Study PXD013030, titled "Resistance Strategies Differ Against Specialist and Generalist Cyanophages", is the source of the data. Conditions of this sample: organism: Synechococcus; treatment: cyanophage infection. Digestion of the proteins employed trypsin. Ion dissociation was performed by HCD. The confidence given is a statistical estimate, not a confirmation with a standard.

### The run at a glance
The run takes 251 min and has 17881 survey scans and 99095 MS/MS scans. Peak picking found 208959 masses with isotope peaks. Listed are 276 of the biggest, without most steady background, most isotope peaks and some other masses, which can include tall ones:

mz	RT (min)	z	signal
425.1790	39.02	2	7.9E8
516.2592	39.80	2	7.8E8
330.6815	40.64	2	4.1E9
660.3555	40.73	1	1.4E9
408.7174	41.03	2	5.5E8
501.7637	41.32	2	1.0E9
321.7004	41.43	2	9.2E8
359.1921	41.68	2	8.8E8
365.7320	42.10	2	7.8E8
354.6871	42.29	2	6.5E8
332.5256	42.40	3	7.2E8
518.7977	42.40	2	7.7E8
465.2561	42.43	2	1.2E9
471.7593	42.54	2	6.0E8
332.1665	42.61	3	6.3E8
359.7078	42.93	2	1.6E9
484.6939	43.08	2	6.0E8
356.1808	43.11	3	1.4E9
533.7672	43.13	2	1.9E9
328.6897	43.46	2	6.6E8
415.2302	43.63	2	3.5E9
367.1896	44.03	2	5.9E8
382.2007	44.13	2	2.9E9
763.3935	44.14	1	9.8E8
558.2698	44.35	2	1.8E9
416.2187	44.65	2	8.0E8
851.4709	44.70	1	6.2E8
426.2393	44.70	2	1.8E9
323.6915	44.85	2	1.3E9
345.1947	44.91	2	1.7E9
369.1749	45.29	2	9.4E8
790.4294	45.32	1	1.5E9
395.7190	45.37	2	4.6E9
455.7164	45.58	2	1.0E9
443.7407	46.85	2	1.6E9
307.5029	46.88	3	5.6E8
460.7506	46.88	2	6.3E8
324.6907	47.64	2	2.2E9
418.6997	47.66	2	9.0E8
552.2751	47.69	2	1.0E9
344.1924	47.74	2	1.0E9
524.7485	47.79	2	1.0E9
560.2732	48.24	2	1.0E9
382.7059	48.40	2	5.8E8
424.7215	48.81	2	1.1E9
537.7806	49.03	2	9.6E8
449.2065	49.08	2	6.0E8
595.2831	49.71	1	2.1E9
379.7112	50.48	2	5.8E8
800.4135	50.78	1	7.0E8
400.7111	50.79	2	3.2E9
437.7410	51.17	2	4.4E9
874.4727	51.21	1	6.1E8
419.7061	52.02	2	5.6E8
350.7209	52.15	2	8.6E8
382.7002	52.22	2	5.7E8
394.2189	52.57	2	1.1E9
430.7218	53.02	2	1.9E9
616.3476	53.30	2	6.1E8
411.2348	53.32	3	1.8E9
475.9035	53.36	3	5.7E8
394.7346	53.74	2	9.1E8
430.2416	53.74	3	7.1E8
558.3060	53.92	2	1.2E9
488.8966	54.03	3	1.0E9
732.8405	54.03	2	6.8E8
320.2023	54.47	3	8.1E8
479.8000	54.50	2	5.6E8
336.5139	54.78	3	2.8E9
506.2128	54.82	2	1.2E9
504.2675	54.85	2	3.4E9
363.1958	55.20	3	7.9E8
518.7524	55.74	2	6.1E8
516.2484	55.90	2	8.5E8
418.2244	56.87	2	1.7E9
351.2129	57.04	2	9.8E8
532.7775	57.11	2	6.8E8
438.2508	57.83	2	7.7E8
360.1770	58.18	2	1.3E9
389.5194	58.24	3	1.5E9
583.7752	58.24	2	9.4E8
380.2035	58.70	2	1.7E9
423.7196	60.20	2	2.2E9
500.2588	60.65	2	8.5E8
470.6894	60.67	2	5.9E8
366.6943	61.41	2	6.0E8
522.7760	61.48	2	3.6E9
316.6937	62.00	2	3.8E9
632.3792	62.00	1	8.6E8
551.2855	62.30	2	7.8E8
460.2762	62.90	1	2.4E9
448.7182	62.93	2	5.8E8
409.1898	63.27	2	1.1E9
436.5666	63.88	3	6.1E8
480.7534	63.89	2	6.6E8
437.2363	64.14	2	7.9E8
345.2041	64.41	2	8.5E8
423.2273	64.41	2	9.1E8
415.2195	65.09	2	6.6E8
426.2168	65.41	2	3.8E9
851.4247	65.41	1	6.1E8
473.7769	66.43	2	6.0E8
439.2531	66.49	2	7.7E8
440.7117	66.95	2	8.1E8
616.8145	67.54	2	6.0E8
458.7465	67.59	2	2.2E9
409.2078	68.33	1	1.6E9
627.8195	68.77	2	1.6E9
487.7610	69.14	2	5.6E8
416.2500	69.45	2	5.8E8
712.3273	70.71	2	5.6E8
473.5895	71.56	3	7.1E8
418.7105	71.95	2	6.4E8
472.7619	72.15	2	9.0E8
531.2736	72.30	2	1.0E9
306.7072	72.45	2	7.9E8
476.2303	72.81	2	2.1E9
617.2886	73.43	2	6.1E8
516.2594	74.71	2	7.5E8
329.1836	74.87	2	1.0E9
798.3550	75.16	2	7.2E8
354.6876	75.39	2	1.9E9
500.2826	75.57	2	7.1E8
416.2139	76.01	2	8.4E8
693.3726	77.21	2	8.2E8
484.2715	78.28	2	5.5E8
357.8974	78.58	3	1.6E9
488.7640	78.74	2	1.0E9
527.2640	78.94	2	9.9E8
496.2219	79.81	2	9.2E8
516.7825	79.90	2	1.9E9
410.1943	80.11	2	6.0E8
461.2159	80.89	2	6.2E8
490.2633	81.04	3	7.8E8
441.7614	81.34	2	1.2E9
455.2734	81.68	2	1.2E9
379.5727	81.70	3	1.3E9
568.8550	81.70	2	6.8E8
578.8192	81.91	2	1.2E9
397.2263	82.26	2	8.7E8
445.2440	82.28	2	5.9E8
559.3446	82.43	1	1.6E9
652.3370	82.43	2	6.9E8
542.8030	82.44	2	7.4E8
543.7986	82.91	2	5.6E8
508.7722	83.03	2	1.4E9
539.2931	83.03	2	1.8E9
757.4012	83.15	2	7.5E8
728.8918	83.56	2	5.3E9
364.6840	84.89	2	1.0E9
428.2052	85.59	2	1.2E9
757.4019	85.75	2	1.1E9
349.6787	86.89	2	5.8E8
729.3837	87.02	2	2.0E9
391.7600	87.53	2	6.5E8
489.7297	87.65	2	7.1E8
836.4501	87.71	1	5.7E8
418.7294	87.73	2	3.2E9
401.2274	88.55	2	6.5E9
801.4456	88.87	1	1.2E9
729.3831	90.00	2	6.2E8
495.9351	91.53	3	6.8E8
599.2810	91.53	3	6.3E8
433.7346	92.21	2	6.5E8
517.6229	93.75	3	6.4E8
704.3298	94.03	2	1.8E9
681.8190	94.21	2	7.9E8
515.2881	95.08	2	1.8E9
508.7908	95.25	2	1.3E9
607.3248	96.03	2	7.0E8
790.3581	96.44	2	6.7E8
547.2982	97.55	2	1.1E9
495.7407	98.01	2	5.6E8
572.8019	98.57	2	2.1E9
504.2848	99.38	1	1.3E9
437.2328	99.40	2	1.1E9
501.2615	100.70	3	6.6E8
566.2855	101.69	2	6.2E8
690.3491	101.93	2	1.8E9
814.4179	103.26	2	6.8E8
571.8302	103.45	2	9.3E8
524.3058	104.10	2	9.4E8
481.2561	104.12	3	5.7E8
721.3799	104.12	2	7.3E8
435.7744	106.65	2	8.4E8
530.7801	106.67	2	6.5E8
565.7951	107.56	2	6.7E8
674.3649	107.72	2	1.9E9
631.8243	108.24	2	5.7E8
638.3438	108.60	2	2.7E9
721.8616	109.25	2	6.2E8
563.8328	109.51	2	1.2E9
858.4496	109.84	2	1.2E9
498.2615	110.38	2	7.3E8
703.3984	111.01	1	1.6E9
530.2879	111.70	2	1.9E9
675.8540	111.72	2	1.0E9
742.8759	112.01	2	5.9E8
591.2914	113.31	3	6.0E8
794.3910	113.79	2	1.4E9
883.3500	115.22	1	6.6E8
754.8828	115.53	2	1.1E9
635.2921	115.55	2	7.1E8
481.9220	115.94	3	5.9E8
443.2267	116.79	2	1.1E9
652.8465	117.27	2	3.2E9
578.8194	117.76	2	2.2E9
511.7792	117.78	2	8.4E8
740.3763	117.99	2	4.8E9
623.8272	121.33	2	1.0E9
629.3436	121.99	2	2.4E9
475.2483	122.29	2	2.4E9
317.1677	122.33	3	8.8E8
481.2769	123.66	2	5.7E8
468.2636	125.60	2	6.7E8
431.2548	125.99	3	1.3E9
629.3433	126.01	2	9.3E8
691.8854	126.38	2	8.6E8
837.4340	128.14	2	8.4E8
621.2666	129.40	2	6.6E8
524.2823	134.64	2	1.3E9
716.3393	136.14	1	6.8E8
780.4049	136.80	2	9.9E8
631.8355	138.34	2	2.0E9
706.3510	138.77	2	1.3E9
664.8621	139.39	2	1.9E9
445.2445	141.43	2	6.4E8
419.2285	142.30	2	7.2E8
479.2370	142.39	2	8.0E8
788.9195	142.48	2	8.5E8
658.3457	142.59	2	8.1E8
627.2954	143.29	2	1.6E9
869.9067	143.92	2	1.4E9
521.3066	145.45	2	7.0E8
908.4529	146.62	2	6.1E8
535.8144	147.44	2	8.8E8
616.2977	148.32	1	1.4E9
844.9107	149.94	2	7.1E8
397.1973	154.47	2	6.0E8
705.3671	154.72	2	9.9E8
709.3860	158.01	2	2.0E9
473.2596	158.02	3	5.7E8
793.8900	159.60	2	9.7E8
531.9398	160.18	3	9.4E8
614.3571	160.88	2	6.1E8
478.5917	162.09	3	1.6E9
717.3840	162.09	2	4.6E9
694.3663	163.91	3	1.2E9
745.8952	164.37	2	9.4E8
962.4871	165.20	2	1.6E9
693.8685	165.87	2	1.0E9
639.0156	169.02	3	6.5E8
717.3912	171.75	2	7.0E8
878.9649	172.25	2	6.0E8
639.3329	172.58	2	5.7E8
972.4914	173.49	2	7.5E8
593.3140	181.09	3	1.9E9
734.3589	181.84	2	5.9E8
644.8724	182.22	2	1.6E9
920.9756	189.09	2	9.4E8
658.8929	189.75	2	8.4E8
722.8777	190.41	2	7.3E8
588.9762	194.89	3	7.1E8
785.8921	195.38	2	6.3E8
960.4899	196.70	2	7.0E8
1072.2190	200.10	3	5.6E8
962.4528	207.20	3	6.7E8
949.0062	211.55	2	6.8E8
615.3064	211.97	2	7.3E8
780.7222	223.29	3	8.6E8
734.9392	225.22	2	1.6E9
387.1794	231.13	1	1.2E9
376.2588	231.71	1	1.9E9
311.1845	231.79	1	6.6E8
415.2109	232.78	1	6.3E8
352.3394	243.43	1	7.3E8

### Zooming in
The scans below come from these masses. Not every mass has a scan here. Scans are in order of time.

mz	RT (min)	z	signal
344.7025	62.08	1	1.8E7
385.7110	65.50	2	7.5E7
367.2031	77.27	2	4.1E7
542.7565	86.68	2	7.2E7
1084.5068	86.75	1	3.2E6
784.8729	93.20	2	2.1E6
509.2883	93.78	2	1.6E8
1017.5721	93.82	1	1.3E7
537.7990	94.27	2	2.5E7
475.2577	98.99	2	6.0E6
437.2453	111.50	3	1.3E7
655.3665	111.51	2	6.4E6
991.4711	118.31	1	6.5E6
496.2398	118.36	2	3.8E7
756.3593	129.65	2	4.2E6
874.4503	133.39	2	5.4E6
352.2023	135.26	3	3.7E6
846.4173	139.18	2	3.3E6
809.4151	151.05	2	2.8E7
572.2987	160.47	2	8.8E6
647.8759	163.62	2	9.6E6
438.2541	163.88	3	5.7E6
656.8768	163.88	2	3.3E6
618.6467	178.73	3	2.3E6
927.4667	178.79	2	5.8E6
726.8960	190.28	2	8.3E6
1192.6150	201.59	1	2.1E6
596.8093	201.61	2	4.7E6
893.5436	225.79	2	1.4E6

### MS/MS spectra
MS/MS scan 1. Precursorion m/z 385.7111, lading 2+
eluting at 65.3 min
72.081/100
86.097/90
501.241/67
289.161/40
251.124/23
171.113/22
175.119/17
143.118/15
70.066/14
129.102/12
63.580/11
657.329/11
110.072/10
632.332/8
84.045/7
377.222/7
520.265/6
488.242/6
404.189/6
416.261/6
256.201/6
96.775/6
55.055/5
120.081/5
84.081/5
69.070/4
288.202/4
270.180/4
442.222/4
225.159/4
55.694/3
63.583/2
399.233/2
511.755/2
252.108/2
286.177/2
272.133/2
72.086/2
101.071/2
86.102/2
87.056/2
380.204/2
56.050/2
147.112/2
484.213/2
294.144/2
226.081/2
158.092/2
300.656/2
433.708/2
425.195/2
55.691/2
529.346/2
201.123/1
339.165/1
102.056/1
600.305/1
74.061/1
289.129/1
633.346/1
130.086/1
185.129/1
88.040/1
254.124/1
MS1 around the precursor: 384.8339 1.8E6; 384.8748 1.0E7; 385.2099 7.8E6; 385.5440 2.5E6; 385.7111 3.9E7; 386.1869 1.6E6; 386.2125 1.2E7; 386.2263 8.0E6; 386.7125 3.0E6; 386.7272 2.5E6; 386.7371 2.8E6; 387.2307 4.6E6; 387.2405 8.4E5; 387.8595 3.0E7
Peptide call: LGVPDNR
Estimated probability: 99%
Alternatives: none close
Ions assigned:
70.066: imm P
72.081: imm V
86.097: imm L/I
87.056: imm N
88.040: imm D
143.118: a2
158.092: y1-NH3
171.113: b2
175.119: y1
251.124: y4^2
270.180: b3
272.133: y2-NH3
289.161: y2
300.656: y5^2
404.189: y3
484.213: y4-NH3
501.241: y4
600.305: y5
657.329: y6

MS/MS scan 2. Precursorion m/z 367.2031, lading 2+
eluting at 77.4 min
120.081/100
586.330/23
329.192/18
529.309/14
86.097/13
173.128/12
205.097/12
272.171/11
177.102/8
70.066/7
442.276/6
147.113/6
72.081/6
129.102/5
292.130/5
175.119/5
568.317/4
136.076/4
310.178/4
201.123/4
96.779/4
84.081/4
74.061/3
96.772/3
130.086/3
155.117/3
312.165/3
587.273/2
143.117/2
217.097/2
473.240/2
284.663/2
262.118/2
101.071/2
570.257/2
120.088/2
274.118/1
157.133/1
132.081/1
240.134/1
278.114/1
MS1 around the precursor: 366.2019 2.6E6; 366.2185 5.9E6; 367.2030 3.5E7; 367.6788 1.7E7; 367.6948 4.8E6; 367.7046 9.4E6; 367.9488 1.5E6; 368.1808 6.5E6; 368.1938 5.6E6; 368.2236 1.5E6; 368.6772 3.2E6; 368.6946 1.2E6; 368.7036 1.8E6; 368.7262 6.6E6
Peptide call: FGSIGPR
Estimated probability: 99%
Alternatives: none close
Ions assigned:
70.066: imm P
86.097: imm L/I
120.081: imm F
173.128: int(SI-CO)
175.119: y1
177.102: a2
201.123: int(SI)
205.097: b2
272.171: y2
274.118: b3-H2O
284.663: y6-H2O^2
292.130: b3
312.165: y3-NH3
329.192: y3
442.276: y4
529.309: y5
568.317: y6-H2O
586.330: y6

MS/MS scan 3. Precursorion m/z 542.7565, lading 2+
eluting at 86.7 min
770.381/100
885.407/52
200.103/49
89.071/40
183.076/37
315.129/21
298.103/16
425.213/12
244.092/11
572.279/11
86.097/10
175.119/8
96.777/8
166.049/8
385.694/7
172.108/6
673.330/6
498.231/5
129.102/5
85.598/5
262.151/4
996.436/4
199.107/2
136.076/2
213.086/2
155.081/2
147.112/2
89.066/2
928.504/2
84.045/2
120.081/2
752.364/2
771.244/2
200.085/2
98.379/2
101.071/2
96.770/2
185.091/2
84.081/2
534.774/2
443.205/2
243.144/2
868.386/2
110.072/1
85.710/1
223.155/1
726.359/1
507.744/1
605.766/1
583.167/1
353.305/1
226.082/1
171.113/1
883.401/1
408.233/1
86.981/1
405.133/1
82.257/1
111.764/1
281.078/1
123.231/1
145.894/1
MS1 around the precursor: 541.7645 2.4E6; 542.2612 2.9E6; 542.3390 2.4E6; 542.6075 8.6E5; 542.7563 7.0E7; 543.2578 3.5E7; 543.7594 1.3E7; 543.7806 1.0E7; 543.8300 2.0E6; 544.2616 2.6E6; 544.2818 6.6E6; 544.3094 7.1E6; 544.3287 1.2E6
Peptide call: AQDPTFYSR
Estimated probability: 99%
Alternatives: none close
Ions assigned:
84.045: imm Q-NH3
101.071: imm Q
120.081: imm F
136.076: imm Y
171.113: int(PT-CO)
172.108: a2
175.119: y1
183.076: b2-NH3
185.091: int(DP-CO)
199.107: int(PT)
200.103: b2
213.086: int(DP)
244.092: int(QD)
262.151: y2
298.103: b3-NH3
315.129: b3
385.694: y6^2
425.213: y3
443.205: y7^2
498.231: y8-H2O^2
572.279: y4
673.330: y5
752.364: y6-H2O
770.381: y6
868.386: y7-NH3
885.407: y7
996.436: y8-NH3

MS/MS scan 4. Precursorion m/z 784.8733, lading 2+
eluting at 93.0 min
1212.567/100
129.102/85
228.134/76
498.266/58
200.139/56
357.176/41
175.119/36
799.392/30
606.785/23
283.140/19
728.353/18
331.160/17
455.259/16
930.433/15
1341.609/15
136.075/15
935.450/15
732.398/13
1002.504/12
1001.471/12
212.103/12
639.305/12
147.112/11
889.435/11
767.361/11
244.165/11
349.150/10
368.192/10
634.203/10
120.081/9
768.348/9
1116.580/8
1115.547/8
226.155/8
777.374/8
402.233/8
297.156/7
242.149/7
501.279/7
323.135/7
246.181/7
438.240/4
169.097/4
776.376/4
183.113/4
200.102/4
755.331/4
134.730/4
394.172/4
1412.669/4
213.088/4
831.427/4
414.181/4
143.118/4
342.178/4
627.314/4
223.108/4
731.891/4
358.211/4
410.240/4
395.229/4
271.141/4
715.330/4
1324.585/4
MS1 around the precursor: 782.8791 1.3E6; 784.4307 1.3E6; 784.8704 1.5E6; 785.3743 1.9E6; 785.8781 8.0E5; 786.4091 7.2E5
Peptide call: (+57.02)-VAEPNAMATEPPER
Estimated probability: 70%
Alternatives: none close
Ions assigned:
129.102: a1
175.119: y1
200.139: a2
212.103: int(PN)
228.134: b2
283.140: int(PNA)
357.176: b3
414.181: int(PNAM)
498.266: y4
606.785: y11^2
627.314: y5
639.305: b6
728.353: y6
799.392: y7
930.433: y8
1001.471: y9
1212.567: y11
1324.585: y12-NH3
1341.609: y12

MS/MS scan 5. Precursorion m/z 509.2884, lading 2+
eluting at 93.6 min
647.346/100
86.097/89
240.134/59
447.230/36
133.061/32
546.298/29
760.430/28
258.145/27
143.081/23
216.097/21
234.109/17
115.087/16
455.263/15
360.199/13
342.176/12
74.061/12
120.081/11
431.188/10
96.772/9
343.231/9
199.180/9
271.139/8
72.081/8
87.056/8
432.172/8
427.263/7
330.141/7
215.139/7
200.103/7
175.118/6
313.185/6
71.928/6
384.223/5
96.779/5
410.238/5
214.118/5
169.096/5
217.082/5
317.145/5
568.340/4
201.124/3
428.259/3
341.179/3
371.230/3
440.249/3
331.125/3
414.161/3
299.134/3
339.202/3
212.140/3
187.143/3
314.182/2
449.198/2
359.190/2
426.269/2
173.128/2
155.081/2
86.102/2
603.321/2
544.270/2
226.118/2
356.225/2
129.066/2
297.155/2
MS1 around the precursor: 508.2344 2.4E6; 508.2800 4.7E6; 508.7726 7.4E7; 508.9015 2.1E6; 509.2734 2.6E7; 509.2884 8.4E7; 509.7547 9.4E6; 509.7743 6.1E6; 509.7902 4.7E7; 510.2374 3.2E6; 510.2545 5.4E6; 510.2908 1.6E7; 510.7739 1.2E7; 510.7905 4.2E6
Peptide call: GSLITVSGGAR
Estimated probability: 99%
Alternatives: none close
Ions assigned:
72.081: imm V
74.061: imm T
86.097: imm L/I
129.066: int(GA)
173.128: int(SL-CO)
175.118: y1
187.143: int(IT-CO)
201.124: int(SL)
215.139: int(IT)
240.134: b3-H2O
258.145: b3
343.231: a4
360.199: y4
371.230: b4
428.259: y9-H2O^2
447.230: y5
546.298: y6
647.346: y7
760.430: y8

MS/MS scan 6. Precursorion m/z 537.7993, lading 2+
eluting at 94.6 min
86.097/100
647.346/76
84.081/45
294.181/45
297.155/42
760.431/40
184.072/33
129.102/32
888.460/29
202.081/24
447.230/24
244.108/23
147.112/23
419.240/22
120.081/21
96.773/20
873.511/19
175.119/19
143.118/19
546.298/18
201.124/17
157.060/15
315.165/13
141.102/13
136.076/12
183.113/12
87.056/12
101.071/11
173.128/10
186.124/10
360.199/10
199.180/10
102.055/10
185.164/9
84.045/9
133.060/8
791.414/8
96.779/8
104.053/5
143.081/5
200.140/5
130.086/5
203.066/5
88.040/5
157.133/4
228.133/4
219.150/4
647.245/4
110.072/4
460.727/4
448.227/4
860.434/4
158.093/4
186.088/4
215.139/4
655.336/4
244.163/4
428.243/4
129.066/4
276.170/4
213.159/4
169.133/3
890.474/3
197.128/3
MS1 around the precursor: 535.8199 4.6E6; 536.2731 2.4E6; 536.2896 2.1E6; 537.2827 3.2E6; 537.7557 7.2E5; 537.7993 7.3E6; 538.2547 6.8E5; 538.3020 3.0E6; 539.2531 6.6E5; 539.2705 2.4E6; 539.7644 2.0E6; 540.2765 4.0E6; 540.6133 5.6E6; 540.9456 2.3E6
Relative to scan 5, this peptide measures about 57.02 Da heavier. Recurring here: scan 5's y1, y4, y5, y6, y7 and y8. Moved by the same mass: scan 5's b3 to 315.165.
Peptide call: (+57.02)-GSLITVSGGAR
Estimated probability: 60%
Alternatives: none close
Ions assigned:
86.097: imm L/I
87.056: a1
101.071: int(GA-CO)
129.066: int(GA)
158.093: y1-NH3
173.128: int(SL-CO)
175.119: y1
183.113: int(SL-H2O)
184.072: b2-H2O
186.088: int(GGA)
197.128: int(IT-H2O)
201.124: int(SL)
202.081: b2
215.139: int(IT)
297.155: b3-H2O
315.165: b3
360.199: y4
447.230: y5
546.298: y6
647.346: y7
760.431: y8
873.511: y9

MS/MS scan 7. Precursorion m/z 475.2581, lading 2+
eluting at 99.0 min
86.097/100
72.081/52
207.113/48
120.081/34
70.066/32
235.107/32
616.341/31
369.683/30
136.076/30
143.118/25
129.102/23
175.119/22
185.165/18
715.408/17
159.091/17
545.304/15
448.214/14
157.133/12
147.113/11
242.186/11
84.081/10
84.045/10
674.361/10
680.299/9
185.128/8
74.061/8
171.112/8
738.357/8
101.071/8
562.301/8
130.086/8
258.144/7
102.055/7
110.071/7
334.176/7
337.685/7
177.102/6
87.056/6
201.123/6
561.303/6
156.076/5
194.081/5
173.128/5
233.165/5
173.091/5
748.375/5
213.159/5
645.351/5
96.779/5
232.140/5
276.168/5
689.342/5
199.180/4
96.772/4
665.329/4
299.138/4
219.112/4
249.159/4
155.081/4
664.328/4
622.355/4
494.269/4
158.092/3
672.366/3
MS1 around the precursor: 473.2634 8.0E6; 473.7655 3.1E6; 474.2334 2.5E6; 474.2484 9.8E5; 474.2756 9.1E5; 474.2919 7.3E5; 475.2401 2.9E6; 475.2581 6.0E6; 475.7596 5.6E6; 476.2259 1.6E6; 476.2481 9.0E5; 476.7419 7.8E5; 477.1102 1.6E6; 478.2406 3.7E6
Peptide call: SFVAAAVER
Estimated probability: 95%
Alternatives: none close
Ions assigned:
72.081: imm V
84.045: imm E-H2O
102.055: imm E
120.081: imm F
158.092: y1-NH3
175.119: y1
207.113: a2
235.107: b2
334.176: b3
545.304: y5
616.341: y6
715.408: y7

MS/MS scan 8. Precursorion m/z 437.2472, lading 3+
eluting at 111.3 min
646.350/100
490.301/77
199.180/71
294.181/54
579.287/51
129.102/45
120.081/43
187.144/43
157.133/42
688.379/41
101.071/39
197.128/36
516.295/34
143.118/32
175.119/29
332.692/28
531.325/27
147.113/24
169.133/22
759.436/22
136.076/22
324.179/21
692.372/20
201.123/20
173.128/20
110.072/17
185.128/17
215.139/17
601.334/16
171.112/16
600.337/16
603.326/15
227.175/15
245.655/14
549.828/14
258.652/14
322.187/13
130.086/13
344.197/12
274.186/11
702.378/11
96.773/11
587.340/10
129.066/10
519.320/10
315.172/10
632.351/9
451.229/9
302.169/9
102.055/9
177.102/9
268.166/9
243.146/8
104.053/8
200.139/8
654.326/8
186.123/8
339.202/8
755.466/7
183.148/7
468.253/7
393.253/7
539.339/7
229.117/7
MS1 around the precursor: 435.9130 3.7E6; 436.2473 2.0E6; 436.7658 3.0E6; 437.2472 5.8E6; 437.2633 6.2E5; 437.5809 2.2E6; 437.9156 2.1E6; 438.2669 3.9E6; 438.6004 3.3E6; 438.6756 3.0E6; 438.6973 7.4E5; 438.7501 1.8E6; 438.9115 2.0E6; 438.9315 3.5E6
Peptide call: ALHEQLQPVFK
Estimated probability: 99%
Alternatives: none close
Ions assigned:
101.071: imm Q
102.055: imm E
110.072: imm H
120.081: imm F
129.102: y1-H2O
130.086: y1-NH3
147.113: y1
157.133: a2
185.128: b2
197.128: y3^2
245.655: y4^2
294.181: y2
322.187: b3
339.202: int(LQP)
344.197: int(PVF)
393.253: y3
451.229: b4
490.301: y4
579.287: b5
601.334: y5-NH3
692.372: b6

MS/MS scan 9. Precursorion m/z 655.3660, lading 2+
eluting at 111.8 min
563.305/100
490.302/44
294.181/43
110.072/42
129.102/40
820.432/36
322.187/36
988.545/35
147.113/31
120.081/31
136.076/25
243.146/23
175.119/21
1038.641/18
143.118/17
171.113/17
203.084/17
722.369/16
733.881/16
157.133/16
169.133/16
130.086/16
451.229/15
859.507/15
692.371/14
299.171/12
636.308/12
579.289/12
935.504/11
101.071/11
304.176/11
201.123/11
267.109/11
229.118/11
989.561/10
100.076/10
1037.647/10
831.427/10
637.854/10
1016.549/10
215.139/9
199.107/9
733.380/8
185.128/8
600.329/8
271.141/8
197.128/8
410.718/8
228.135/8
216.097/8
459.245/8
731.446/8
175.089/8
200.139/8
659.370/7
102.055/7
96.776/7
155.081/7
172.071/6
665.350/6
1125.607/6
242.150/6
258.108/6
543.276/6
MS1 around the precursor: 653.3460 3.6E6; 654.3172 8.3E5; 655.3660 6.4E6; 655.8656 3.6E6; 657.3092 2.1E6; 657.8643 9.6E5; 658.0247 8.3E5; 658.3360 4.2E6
The same neutral mass as scan 8, at another charge and at about the same time. Recurring here: scan 8's b2, b3, b4, b5, b6, y1, y2 and y4.
Peptide call: ALHEQLQPVFK
Estimated probability: 99%
Alternatives: none close
Ions assigned:
101.071: imm Q
102.055: imm E
110.072: imm H
120.081: imm F
129.102: y1-H2O
130.086: y1-NH3
147.113: y1
157.133: a2
169.133: int(PV-CO)
185.128: b2
197.128: int(PV)
242.150: int(QL)
258.108: int(EQ)
267.109: int(HE)
294.181: y2
304.176: b3-H2O
322.187: b3
410.718: b7^2
451.229: b4
459.245: b8^2
490.302: y4
563.305: y9^2
579.289: b5
692.371: b6
731.446: y6
820.432: b7
859.507: y7
988.545: y8
1016.549: b9
1125.607: y9

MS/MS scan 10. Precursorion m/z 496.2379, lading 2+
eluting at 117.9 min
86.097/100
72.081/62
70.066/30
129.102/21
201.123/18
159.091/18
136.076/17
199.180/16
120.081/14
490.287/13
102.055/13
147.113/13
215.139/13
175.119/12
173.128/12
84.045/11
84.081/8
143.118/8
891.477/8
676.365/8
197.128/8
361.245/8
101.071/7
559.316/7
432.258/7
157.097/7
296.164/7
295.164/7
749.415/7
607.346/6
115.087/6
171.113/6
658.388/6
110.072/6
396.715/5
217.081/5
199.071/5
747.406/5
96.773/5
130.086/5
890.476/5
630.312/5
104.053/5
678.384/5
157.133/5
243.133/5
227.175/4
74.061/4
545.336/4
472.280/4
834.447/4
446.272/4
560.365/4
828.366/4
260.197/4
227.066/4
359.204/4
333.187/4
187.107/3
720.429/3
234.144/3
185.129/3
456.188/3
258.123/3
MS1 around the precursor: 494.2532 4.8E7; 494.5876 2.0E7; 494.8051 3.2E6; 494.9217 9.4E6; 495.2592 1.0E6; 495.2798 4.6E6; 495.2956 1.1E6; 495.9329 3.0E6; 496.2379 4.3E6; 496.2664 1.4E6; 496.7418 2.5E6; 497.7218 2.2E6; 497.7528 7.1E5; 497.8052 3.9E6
Peptide call: EDAWETLK
Estimated probability: 99%
Alternatives: none close
Ions assigned:
74.061: imm T
84.045: imm E-H2O
84.081: imm K-NH3
86.097: imm L/I
102.055: a1
129.102: y1-H2O
130.086: y1-NH3
147.113: y1
159.091: imm W
217.081: a2
227.066: b2-H2O
260.197: y2
361.245: y3
472.280: y4-H2O
490.287: y4
676.365: y5
747.406: y6

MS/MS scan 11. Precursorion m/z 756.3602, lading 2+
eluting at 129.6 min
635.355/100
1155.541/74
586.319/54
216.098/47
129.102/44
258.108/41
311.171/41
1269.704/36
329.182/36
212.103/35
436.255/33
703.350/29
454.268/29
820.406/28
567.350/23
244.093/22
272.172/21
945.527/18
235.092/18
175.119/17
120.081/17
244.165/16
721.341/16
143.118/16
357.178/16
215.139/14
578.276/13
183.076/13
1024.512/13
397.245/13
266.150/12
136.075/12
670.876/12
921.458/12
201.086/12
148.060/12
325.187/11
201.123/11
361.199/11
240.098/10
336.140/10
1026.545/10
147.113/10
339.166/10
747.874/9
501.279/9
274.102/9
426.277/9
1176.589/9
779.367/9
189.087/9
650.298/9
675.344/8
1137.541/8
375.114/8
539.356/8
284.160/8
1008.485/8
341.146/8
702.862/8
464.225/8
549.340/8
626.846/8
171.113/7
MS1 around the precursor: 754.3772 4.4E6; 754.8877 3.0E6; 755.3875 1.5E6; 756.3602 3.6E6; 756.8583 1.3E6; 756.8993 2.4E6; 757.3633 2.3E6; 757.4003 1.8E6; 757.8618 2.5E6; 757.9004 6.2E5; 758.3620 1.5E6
Peptide call: EAGVPTAGHWAVTSE
Estimated probability: 99%
Alternatives: none close
Ions assigned:
148.060: y1
183.076: b2-H2O
201.086: b2
235.092: y2
240.098: b3-H2O
258.108: b3
325.187: int(AGVP)
329.182: a4
336.140: y3
339.166: b4-H2O
357.178: b4
464.225: int(PTAGH)
578.276: y11^2
1137.541: y11-H2O
1155.541: y11
1176.589: b12

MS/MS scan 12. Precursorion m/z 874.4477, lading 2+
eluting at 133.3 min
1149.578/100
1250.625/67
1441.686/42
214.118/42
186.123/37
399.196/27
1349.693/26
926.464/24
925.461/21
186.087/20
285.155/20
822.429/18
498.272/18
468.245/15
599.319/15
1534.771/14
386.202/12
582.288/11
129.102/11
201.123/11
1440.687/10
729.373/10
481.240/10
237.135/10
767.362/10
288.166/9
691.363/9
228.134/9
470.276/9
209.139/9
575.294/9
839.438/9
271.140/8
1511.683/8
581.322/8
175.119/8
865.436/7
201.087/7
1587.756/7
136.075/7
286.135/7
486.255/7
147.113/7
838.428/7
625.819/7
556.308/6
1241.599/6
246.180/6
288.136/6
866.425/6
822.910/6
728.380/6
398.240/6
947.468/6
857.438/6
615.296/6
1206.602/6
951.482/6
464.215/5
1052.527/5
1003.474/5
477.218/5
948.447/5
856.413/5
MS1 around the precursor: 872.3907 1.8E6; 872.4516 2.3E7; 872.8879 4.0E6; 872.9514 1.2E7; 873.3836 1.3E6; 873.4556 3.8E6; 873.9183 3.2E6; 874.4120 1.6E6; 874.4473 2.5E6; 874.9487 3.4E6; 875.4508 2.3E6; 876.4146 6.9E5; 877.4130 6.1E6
Peptide call: no peptide assigned

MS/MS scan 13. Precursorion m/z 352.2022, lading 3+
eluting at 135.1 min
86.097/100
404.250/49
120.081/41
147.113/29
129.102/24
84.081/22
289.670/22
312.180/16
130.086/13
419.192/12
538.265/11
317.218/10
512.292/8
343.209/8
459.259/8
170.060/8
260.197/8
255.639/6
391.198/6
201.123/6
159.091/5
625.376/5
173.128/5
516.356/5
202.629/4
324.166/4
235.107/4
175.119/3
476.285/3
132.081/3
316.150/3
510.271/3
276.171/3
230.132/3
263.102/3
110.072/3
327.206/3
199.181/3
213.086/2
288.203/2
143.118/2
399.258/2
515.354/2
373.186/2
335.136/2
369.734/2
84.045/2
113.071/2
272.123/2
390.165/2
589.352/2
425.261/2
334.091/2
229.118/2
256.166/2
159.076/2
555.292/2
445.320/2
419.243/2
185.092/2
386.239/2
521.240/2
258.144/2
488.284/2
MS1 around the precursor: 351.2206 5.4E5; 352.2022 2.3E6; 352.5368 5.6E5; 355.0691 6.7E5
Peptide call: FKDFISGLK
Estimated probability: 99%
Alternatives: none close
Ions assigned:
84.081: imm K-NH3
86.097: imm L/I
120.081: imm F
129.102: y1-H2O
130.086: y1-NH3
147.113: y1
173.128: int(IS-CO)
201.123: int(IS)
202.629: y4^2
235.107: int(DF-CO)
258.144: int(ISG)
260.197: y2
263.102: int(DF)
276.171: b2
317.218: y3
373.186: b3-H2O
386.239: y4-H2O
391.198: b3
404.250: y4
510.271: a4
521.240: b4-NH3
538.265: b4

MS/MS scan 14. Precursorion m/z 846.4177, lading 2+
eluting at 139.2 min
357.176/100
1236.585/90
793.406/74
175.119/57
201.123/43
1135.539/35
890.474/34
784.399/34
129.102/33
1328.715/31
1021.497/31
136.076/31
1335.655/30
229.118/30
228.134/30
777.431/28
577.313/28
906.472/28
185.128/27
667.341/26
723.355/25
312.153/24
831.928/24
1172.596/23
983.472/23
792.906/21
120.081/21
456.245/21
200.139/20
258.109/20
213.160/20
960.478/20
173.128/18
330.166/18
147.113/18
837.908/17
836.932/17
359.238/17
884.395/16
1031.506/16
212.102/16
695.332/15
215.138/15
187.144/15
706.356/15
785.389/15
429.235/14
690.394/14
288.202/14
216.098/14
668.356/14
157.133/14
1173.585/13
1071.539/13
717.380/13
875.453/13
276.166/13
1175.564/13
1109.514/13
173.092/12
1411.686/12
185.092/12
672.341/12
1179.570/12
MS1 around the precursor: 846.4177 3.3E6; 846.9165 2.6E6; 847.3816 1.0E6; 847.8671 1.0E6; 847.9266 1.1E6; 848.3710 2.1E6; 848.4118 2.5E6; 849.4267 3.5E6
Peptide call: VEQVTNDESIAM(+15.99)ALR
Estimated probability: 99%
Alternatives: none close
Ions assigned:
175.119: y1
201.123: a2
229.118: b2
288.202: y2
312.153: int(ESI-H2O)
330.166: int(ESI)
357.176: b3
359.238: y3
456.245: b4
577.313: y5
690.394: y6
723.355: y13-H2O^2
777.431: y7
837.908: prec-NH3^2
906.472: y8
1021.497: y9
1071.539: y10-CH4SO
1135.539: y10
1172.596: y11-CH4SO
1236.585: y11
1335.655: y12

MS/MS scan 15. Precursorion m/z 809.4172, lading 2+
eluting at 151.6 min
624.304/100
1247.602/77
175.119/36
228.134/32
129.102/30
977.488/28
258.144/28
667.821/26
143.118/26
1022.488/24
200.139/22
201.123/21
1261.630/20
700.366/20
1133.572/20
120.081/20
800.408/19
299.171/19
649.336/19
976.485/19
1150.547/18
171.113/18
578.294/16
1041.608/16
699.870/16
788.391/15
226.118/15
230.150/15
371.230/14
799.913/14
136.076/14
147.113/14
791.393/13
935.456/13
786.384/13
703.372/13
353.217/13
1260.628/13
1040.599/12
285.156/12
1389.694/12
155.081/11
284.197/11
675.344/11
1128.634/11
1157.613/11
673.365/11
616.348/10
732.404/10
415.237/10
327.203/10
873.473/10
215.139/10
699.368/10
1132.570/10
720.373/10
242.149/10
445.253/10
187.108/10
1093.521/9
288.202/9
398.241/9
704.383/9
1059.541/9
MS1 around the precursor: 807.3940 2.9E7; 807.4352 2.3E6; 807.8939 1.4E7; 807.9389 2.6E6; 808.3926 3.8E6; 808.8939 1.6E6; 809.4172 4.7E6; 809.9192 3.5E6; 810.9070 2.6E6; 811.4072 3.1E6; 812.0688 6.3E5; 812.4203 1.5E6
Peptide call: LGLSPGASFDEVQAAR
Estimated probability: 99%
Alternatives: none close
Ions assigned:
120.081: imm F
143.118: a2
155.081: int(PG)
171.113: b2
175.119: y1
200.139: int(VQ-CO)
201.123: int(LS)
226.118: int(PGA)
228.134: int(VQ)
258.144: int(GLS)
284.197: b3
299.171: int(VQA)
353.217: b4-H2O
371.230: b4
445.253: y4
624.304: y12^2
667.821: y13^2
673.365: y6
788.391: y7
800.408: prec-H2O^2
935.456: y8
1022.488: y9
1093.521: y10
1150.547: y11
1247.602: y12

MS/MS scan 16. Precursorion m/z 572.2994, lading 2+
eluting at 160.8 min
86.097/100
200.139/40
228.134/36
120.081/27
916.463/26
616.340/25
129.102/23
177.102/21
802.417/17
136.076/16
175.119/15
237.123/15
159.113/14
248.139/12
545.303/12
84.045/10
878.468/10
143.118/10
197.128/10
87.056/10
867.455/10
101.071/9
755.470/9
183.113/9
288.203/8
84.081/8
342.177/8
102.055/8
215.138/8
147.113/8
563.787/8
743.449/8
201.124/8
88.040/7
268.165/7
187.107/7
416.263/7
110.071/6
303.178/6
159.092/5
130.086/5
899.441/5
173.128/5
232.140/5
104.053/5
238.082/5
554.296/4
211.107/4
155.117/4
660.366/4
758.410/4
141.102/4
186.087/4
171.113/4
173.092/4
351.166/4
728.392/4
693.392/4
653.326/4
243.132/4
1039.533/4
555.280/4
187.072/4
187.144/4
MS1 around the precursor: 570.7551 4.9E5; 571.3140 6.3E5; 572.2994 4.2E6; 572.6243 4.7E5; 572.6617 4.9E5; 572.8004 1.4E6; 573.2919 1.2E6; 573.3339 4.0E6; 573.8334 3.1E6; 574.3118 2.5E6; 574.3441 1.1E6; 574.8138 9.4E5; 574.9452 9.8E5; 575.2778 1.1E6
Peptide call: NLNWAELAGR
Estimated probability: 99%
Alternatives: none close
Ions assigned:
84.045: imm E-H2O
86.097: imm L/I
87.056: a1
102.055: imm E
159.092: imm W
175.119: y1
200.139: a2
211.107: b2-NH3
215.138: int(EL-CO)
228.134: b2
232.140: y2
243.132: int(EL)
303.178: y3
342.177: b3
416.263: y4
545.303: y5
563.787: prec-NH3^2
616.340: y6
802.417: y7
899.441: y8-NH3
916.463: y8

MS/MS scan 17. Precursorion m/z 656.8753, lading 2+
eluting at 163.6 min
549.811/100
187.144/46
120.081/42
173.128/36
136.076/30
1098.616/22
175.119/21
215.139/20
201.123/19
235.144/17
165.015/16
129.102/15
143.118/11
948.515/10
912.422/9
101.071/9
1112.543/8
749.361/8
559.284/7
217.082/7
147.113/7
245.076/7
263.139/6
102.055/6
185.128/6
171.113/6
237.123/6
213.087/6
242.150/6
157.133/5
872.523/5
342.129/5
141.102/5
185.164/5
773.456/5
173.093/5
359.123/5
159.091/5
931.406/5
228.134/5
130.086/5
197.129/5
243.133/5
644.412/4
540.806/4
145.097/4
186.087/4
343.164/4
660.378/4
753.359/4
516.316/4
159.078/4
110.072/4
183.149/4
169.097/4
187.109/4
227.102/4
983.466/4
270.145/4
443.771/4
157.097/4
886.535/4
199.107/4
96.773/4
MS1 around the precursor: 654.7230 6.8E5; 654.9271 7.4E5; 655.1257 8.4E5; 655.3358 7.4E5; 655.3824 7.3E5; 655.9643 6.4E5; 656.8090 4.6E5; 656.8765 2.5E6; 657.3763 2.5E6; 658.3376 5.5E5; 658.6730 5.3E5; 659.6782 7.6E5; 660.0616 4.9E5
Peptide call: TLPDELKELVR
Estimated probability: 98%
Alternatives: none close
Ions assigned:
102.055: imm E
175.119: y1
187.144: a2
197.129: b2-H2O
215.139: b2
342.129: int(PDE)
443.771: y7^2
516.316: y4
540.806: y9-H2O^2
549.811: y9^2
644.412: y5
886.535: y7
1098.616: y9

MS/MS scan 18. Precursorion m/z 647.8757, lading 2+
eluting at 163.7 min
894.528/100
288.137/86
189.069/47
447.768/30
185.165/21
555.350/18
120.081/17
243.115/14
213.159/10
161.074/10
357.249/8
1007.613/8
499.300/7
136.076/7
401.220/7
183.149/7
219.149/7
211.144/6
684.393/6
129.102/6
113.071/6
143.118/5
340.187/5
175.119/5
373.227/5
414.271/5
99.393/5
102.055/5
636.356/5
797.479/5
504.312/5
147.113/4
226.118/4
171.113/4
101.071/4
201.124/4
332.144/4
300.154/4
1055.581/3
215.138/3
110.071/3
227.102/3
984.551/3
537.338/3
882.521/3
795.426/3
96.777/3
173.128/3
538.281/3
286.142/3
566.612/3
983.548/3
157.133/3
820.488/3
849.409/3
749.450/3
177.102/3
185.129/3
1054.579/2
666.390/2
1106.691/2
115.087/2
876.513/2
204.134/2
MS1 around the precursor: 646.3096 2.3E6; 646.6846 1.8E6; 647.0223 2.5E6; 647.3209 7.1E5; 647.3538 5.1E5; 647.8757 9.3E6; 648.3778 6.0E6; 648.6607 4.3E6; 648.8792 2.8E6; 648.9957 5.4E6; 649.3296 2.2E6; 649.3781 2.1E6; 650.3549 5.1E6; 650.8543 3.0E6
Peptide call: GMVIPIEPTPLK
Estimated probability: 99%
Alternatives: none close
Ions assigned:
102.055: imm E
129.102: y1-H2O
147.113: y1
161.074: a2
183.149: int(IP-CO)
185.165: int(VI-CO)
189.069: b2
211.144: int(IP)
213.159: int(VI)
227.102: int(EP)
288.137: b3
340.187: int(PIE)
357.249: y3
373.227: a4
401.220: b4
447.768: y8^2
504.312: y9^2
537.338: y5-H2O
555.350: y5
684.393: y6
797.479: y7
876.513: y8-H2O
894.528: y8
1007.613: y9
1106.691: y10

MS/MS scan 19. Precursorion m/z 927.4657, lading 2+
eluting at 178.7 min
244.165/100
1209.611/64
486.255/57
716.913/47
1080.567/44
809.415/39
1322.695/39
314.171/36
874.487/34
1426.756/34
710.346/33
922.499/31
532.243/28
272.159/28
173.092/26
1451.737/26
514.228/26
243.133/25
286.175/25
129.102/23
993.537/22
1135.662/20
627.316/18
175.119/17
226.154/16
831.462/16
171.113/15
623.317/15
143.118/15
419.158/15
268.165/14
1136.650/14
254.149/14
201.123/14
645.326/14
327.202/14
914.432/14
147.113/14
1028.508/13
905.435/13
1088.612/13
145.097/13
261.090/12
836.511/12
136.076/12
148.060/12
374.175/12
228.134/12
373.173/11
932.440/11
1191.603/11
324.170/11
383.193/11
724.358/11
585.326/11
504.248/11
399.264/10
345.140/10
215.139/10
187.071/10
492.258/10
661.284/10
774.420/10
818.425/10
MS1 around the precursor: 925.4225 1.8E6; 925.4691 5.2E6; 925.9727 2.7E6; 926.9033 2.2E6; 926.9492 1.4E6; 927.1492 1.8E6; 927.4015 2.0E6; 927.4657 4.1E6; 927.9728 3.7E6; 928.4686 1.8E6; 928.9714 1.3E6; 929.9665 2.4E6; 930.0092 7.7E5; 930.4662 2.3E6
Peptide call: LGTMEIESALVSHPAVAE
Estimated probability: 99%
Alternatives: none close
Ions assigned:
143.118: a2
148.060: y1
171.113: b2
215.139: int(EI-CO)
243.133: int(EI)
244.165: a3
254.149: b3-H2O
261.090: int(ME)
268.165: int(PAV)
272.159: b3
374.175: int(MEI)
419.158: int(GTME)
486.255: y5
504.248: a5
514.228: b5-H2O
532.243: b5
623.317: y6
627.316: b6-H2O
645.326: b6
710.346: y7
809.415: y8
818.425: b16^2
914.432: b9-H2O
922.499: y9
932.440: b9
993.537: y10
1080.567: y11
1191.603: y12-H2O
1209.611: y12
1322.695: y13
1451.737: y14

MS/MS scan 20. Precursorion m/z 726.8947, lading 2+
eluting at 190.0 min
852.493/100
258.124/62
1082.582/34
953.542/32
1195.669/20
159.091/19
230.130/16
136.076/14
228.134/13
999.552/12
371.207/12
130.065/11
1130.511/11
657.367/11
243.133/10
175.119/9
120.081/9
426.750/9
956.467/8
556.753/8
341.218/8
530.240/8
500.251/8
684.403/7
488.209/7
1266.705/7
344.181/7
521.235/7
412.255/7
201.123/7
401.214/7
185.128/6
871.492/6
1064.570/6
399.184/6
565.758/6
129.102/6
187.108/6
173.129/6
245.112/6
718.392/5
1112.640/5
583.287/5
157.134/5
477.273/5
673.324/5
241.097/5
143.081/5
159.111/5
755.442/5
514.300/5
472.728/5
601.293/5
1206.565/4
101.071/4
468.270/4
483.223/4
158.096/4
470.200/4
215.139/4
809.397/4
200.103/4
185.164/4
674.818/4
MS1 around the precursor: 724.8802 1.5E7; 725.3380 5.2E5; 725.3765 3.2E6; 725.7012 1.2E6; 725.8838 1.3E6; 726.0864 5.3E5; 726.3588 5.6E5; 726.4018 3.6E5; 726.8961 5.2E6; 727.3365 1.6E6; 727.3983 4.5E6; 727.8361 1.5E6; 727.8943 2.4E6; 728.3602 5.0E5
Peptide call: WAIETPAGLIRPE
Estimated probability: 99%
Alternatives: none close
Ions assigned:
157.134: int(AI-CO)
159.091: imm W
185.128: int(AI)
215.139: int(IE-CO)
230.130: a2
243.133: int(IE)
245.112: y2
258.124: b2
344.181: int(IET)
371.207: b3
399.184: int(ETPA)
401.214: y3
426.750: y8^2
468.270: y9-H2O^2
477.273: y9^2
500.251: b4
514.300: y4
583.287: b5-H2O
601.293: b5
684.403: y6
755.442: y7
852.493: y8
953.542: y9
1064.570: y10-H2O
1082.582: y10
1195.669: y11
1266.705: y12

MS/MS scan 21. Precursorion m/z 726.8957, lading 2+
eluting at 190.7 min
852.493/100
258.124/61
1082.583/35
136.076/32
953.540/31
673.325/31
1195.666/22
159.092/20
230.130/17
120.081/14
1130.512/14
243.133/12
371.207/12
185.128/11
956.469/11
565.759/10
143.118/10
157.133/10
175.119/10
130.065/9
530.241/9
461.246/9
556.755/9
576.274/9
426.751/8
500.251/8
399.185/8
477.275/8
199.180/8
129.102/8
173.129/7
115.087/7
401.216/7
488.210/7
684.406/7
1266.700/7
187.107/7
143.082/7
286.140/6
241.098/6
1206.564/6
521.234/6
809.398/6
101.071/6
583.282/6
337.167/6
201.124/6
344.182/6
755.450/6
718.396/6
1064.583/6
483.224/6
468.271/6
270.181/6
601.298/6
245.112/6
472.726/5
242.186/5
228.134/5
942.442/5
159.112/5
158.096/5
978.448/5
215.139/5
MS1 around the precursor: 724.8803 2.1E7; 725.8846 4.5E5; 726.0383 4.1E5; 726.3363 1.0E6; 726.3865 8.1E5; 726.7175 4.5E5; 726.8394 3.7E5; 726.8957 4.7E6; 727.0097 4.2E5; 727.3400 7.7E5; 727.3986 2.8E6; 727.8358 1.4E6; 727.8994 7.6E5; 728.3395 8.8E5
Same precursor as scan 20. Recurring here: scan 20's y6, y8, y8^2, y9, y9^2, y10, y11 and y12.
Peptide call: WAIETPAGLIRPE
Estimated probability: 99%
Alternatives: none close
Ions assigned:
157.133: int(AI-CO)
159.092: imm W
185.128: int(AI)
215.139: int(IE-CO)
230.130: a2
243.133: int(IE)
245.112: y2
258.124: b2
344.182: int(IET)
371.207: b3
399.185: int(ETPA)
401.216: y3
426.751: y8^2
468.271: y9-H2O^2
477.275: y9^2
500.251: b4
583.282: b5-H2O
601.298: b5
684.406: y6
852.493: y8
953.540: y9
1064.583: y10-H2O
1082.583: y10
1195.666: y11
1266.700: y12

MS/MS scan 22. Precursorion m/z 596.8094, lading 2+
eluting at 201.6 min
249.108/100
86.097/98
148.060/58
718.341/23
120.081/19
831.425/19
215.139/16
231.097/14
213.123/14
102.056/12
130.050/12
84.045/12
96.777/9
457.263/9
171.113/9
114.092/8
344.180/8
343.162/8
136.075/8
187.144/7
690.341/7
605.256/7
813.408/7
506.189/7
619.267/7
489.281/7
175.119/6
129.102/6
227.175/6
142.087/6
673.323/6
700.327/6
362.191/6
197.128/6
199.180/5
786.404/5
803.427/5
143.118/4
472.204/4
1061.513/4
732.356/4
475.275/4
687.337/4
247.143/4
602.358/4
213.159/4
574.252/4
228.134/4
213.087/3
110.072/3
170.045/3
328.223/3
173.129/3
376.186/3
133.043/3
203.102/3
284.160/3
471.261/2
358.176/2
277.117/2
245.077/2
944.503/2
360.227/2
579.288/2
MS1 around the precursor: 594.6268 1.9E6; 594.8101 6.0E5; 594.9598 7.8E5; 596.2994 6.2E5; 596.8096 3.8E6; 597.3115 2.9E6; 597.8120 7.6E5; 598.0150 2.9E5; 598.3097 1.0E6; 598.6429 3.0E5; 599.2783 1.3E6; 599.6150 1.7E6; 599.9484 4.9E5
Peptide call: LGGDEFVLLTE
Estimated probability: 99%
Alternatives: none close
Ions assigned:
84.045: imm E-H2O
86.097: imm L/I
102.056: imm E
120.081: imm F
130.050: y1-H2O
143.118: a2
148.060: y1
171.113: b2
187.144: int(LT-CO)
197.128: int(LT-H2O)
199.180: int(LL-CO)
213.159: int(VL)
215.139: int(LT)
227.175: int(LL)
228.134: b3
231.097: y2-H2O
245.077: int(DE)
247.143: int(FV)
249.108: y2
277.117: int(EF)
328.223: int(LLT)
343.162: b4
344.180: y3-H2O
358.176: int(EFV-H2O)
360.227: int(FVL)
362.191: y3
376.186: int(EFV)
457.263: y4-H2O
472.204: b5
475.275: y4
619.267: b6
690.341: a7
700.327: b7-H2O
718.341: b7
803.427: a8
813.408: b8-H2O
831.425: b8
944.503: b9
1061.513: y10-H2O

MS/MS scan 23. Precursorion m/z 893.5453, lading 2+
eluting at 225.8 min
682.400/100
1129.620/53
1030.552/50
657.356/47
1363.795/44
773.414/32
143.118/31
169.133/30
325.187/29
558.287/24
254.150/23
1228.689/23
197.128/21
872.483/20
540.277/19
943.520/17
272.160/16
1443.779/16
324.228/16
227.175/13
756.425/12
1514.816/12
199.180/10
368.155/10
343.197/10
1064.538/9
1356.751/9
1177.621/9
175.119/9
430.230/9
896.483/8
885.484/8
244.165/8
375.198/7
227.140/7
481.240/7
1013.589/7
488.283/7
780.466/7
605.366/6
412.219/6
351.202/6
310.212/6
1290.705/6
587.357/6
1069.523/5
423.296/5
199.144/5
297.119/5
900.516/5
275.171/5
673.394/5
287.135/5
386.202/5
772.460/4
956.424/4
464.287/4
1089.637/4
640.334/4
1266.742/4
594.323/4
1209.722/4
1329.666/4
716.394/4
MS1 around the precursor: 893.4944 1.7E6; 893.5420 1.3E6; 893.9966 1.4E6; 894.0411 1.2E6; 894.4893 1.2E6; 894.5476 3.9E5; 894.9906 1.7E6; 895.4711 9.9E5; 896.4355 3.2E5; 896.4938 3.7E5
Peptide call: LLPVPGPVLQVLLGDGAK
Estimated probability: 99%
Alternatives: none close
Ions assigned:
199.180: a2
227.175: b2
254.150: int(VPG)
275.171: y3
310.212: int(LPV)
324.228: b3
351.202: int(PVPG)
423.296: b4
464.287: int(PGPVL)
605.366: y12^2
673.394: y7
682.400: y14^2
772.460: y8
780.466: y16^2
900.516: y9
1013.589: y10
1209.722: y12
1266.742: y13
1363.795: y14

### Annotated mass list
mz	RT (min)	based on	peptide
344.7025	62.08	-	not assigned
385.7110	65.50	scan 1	LGVPDNR
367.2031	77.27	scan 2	FGSIGPR
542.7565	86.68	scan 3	AQDPTFYSR
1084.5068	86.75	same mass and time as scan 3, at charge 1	AQDPTFYSR
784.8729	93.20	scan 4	(+57.02)-VAEPNAMATEPPER (uncertain)
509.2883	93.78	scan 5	GSLITVSGGAR
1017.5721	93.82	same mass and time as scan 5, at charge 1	GSLITVSGGAR
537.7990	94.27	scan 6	(+57.02)-GSLITVSGGAR (uncertain)
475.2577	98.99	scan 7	SFVAAAVER
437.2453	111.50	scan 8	ALHEQLQPVFK
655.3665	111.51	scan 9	ALHEQLQPVFK
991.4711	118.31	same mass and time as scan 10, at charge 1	EDAWETLK
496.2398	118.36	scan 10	EDAWETLK
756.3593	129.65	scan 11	EAGVPTAGHWAVTSE
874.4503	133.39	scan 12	not assigned
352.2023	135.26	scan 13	FKDFISGLK
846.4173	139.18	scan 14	VEQVTNDESIAM(+15.99)ALR
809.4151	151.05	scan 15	LGLSPGASFDEVQAAR
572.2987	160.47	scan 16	NLNWAELAGR
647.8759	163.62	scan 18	GMVIPIEPTPLK
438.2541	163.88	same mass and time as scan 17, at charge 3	TLPDELKELVR
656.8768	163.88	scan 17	TLPDELKELVR
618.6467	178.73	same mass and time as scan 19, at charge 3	LGTMEIESALVSHPAVAE
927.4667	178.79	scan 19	LGTMEIESALVSHPAVAE
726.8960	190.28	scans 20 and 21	WAIETPAGLIRPE
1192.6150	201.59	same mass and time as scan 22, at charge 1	LGGDEFVLLTE
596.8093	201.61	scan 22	LGGDEFVLLTE
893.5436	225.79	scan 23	LLPVPGPVLQVLLGDGAK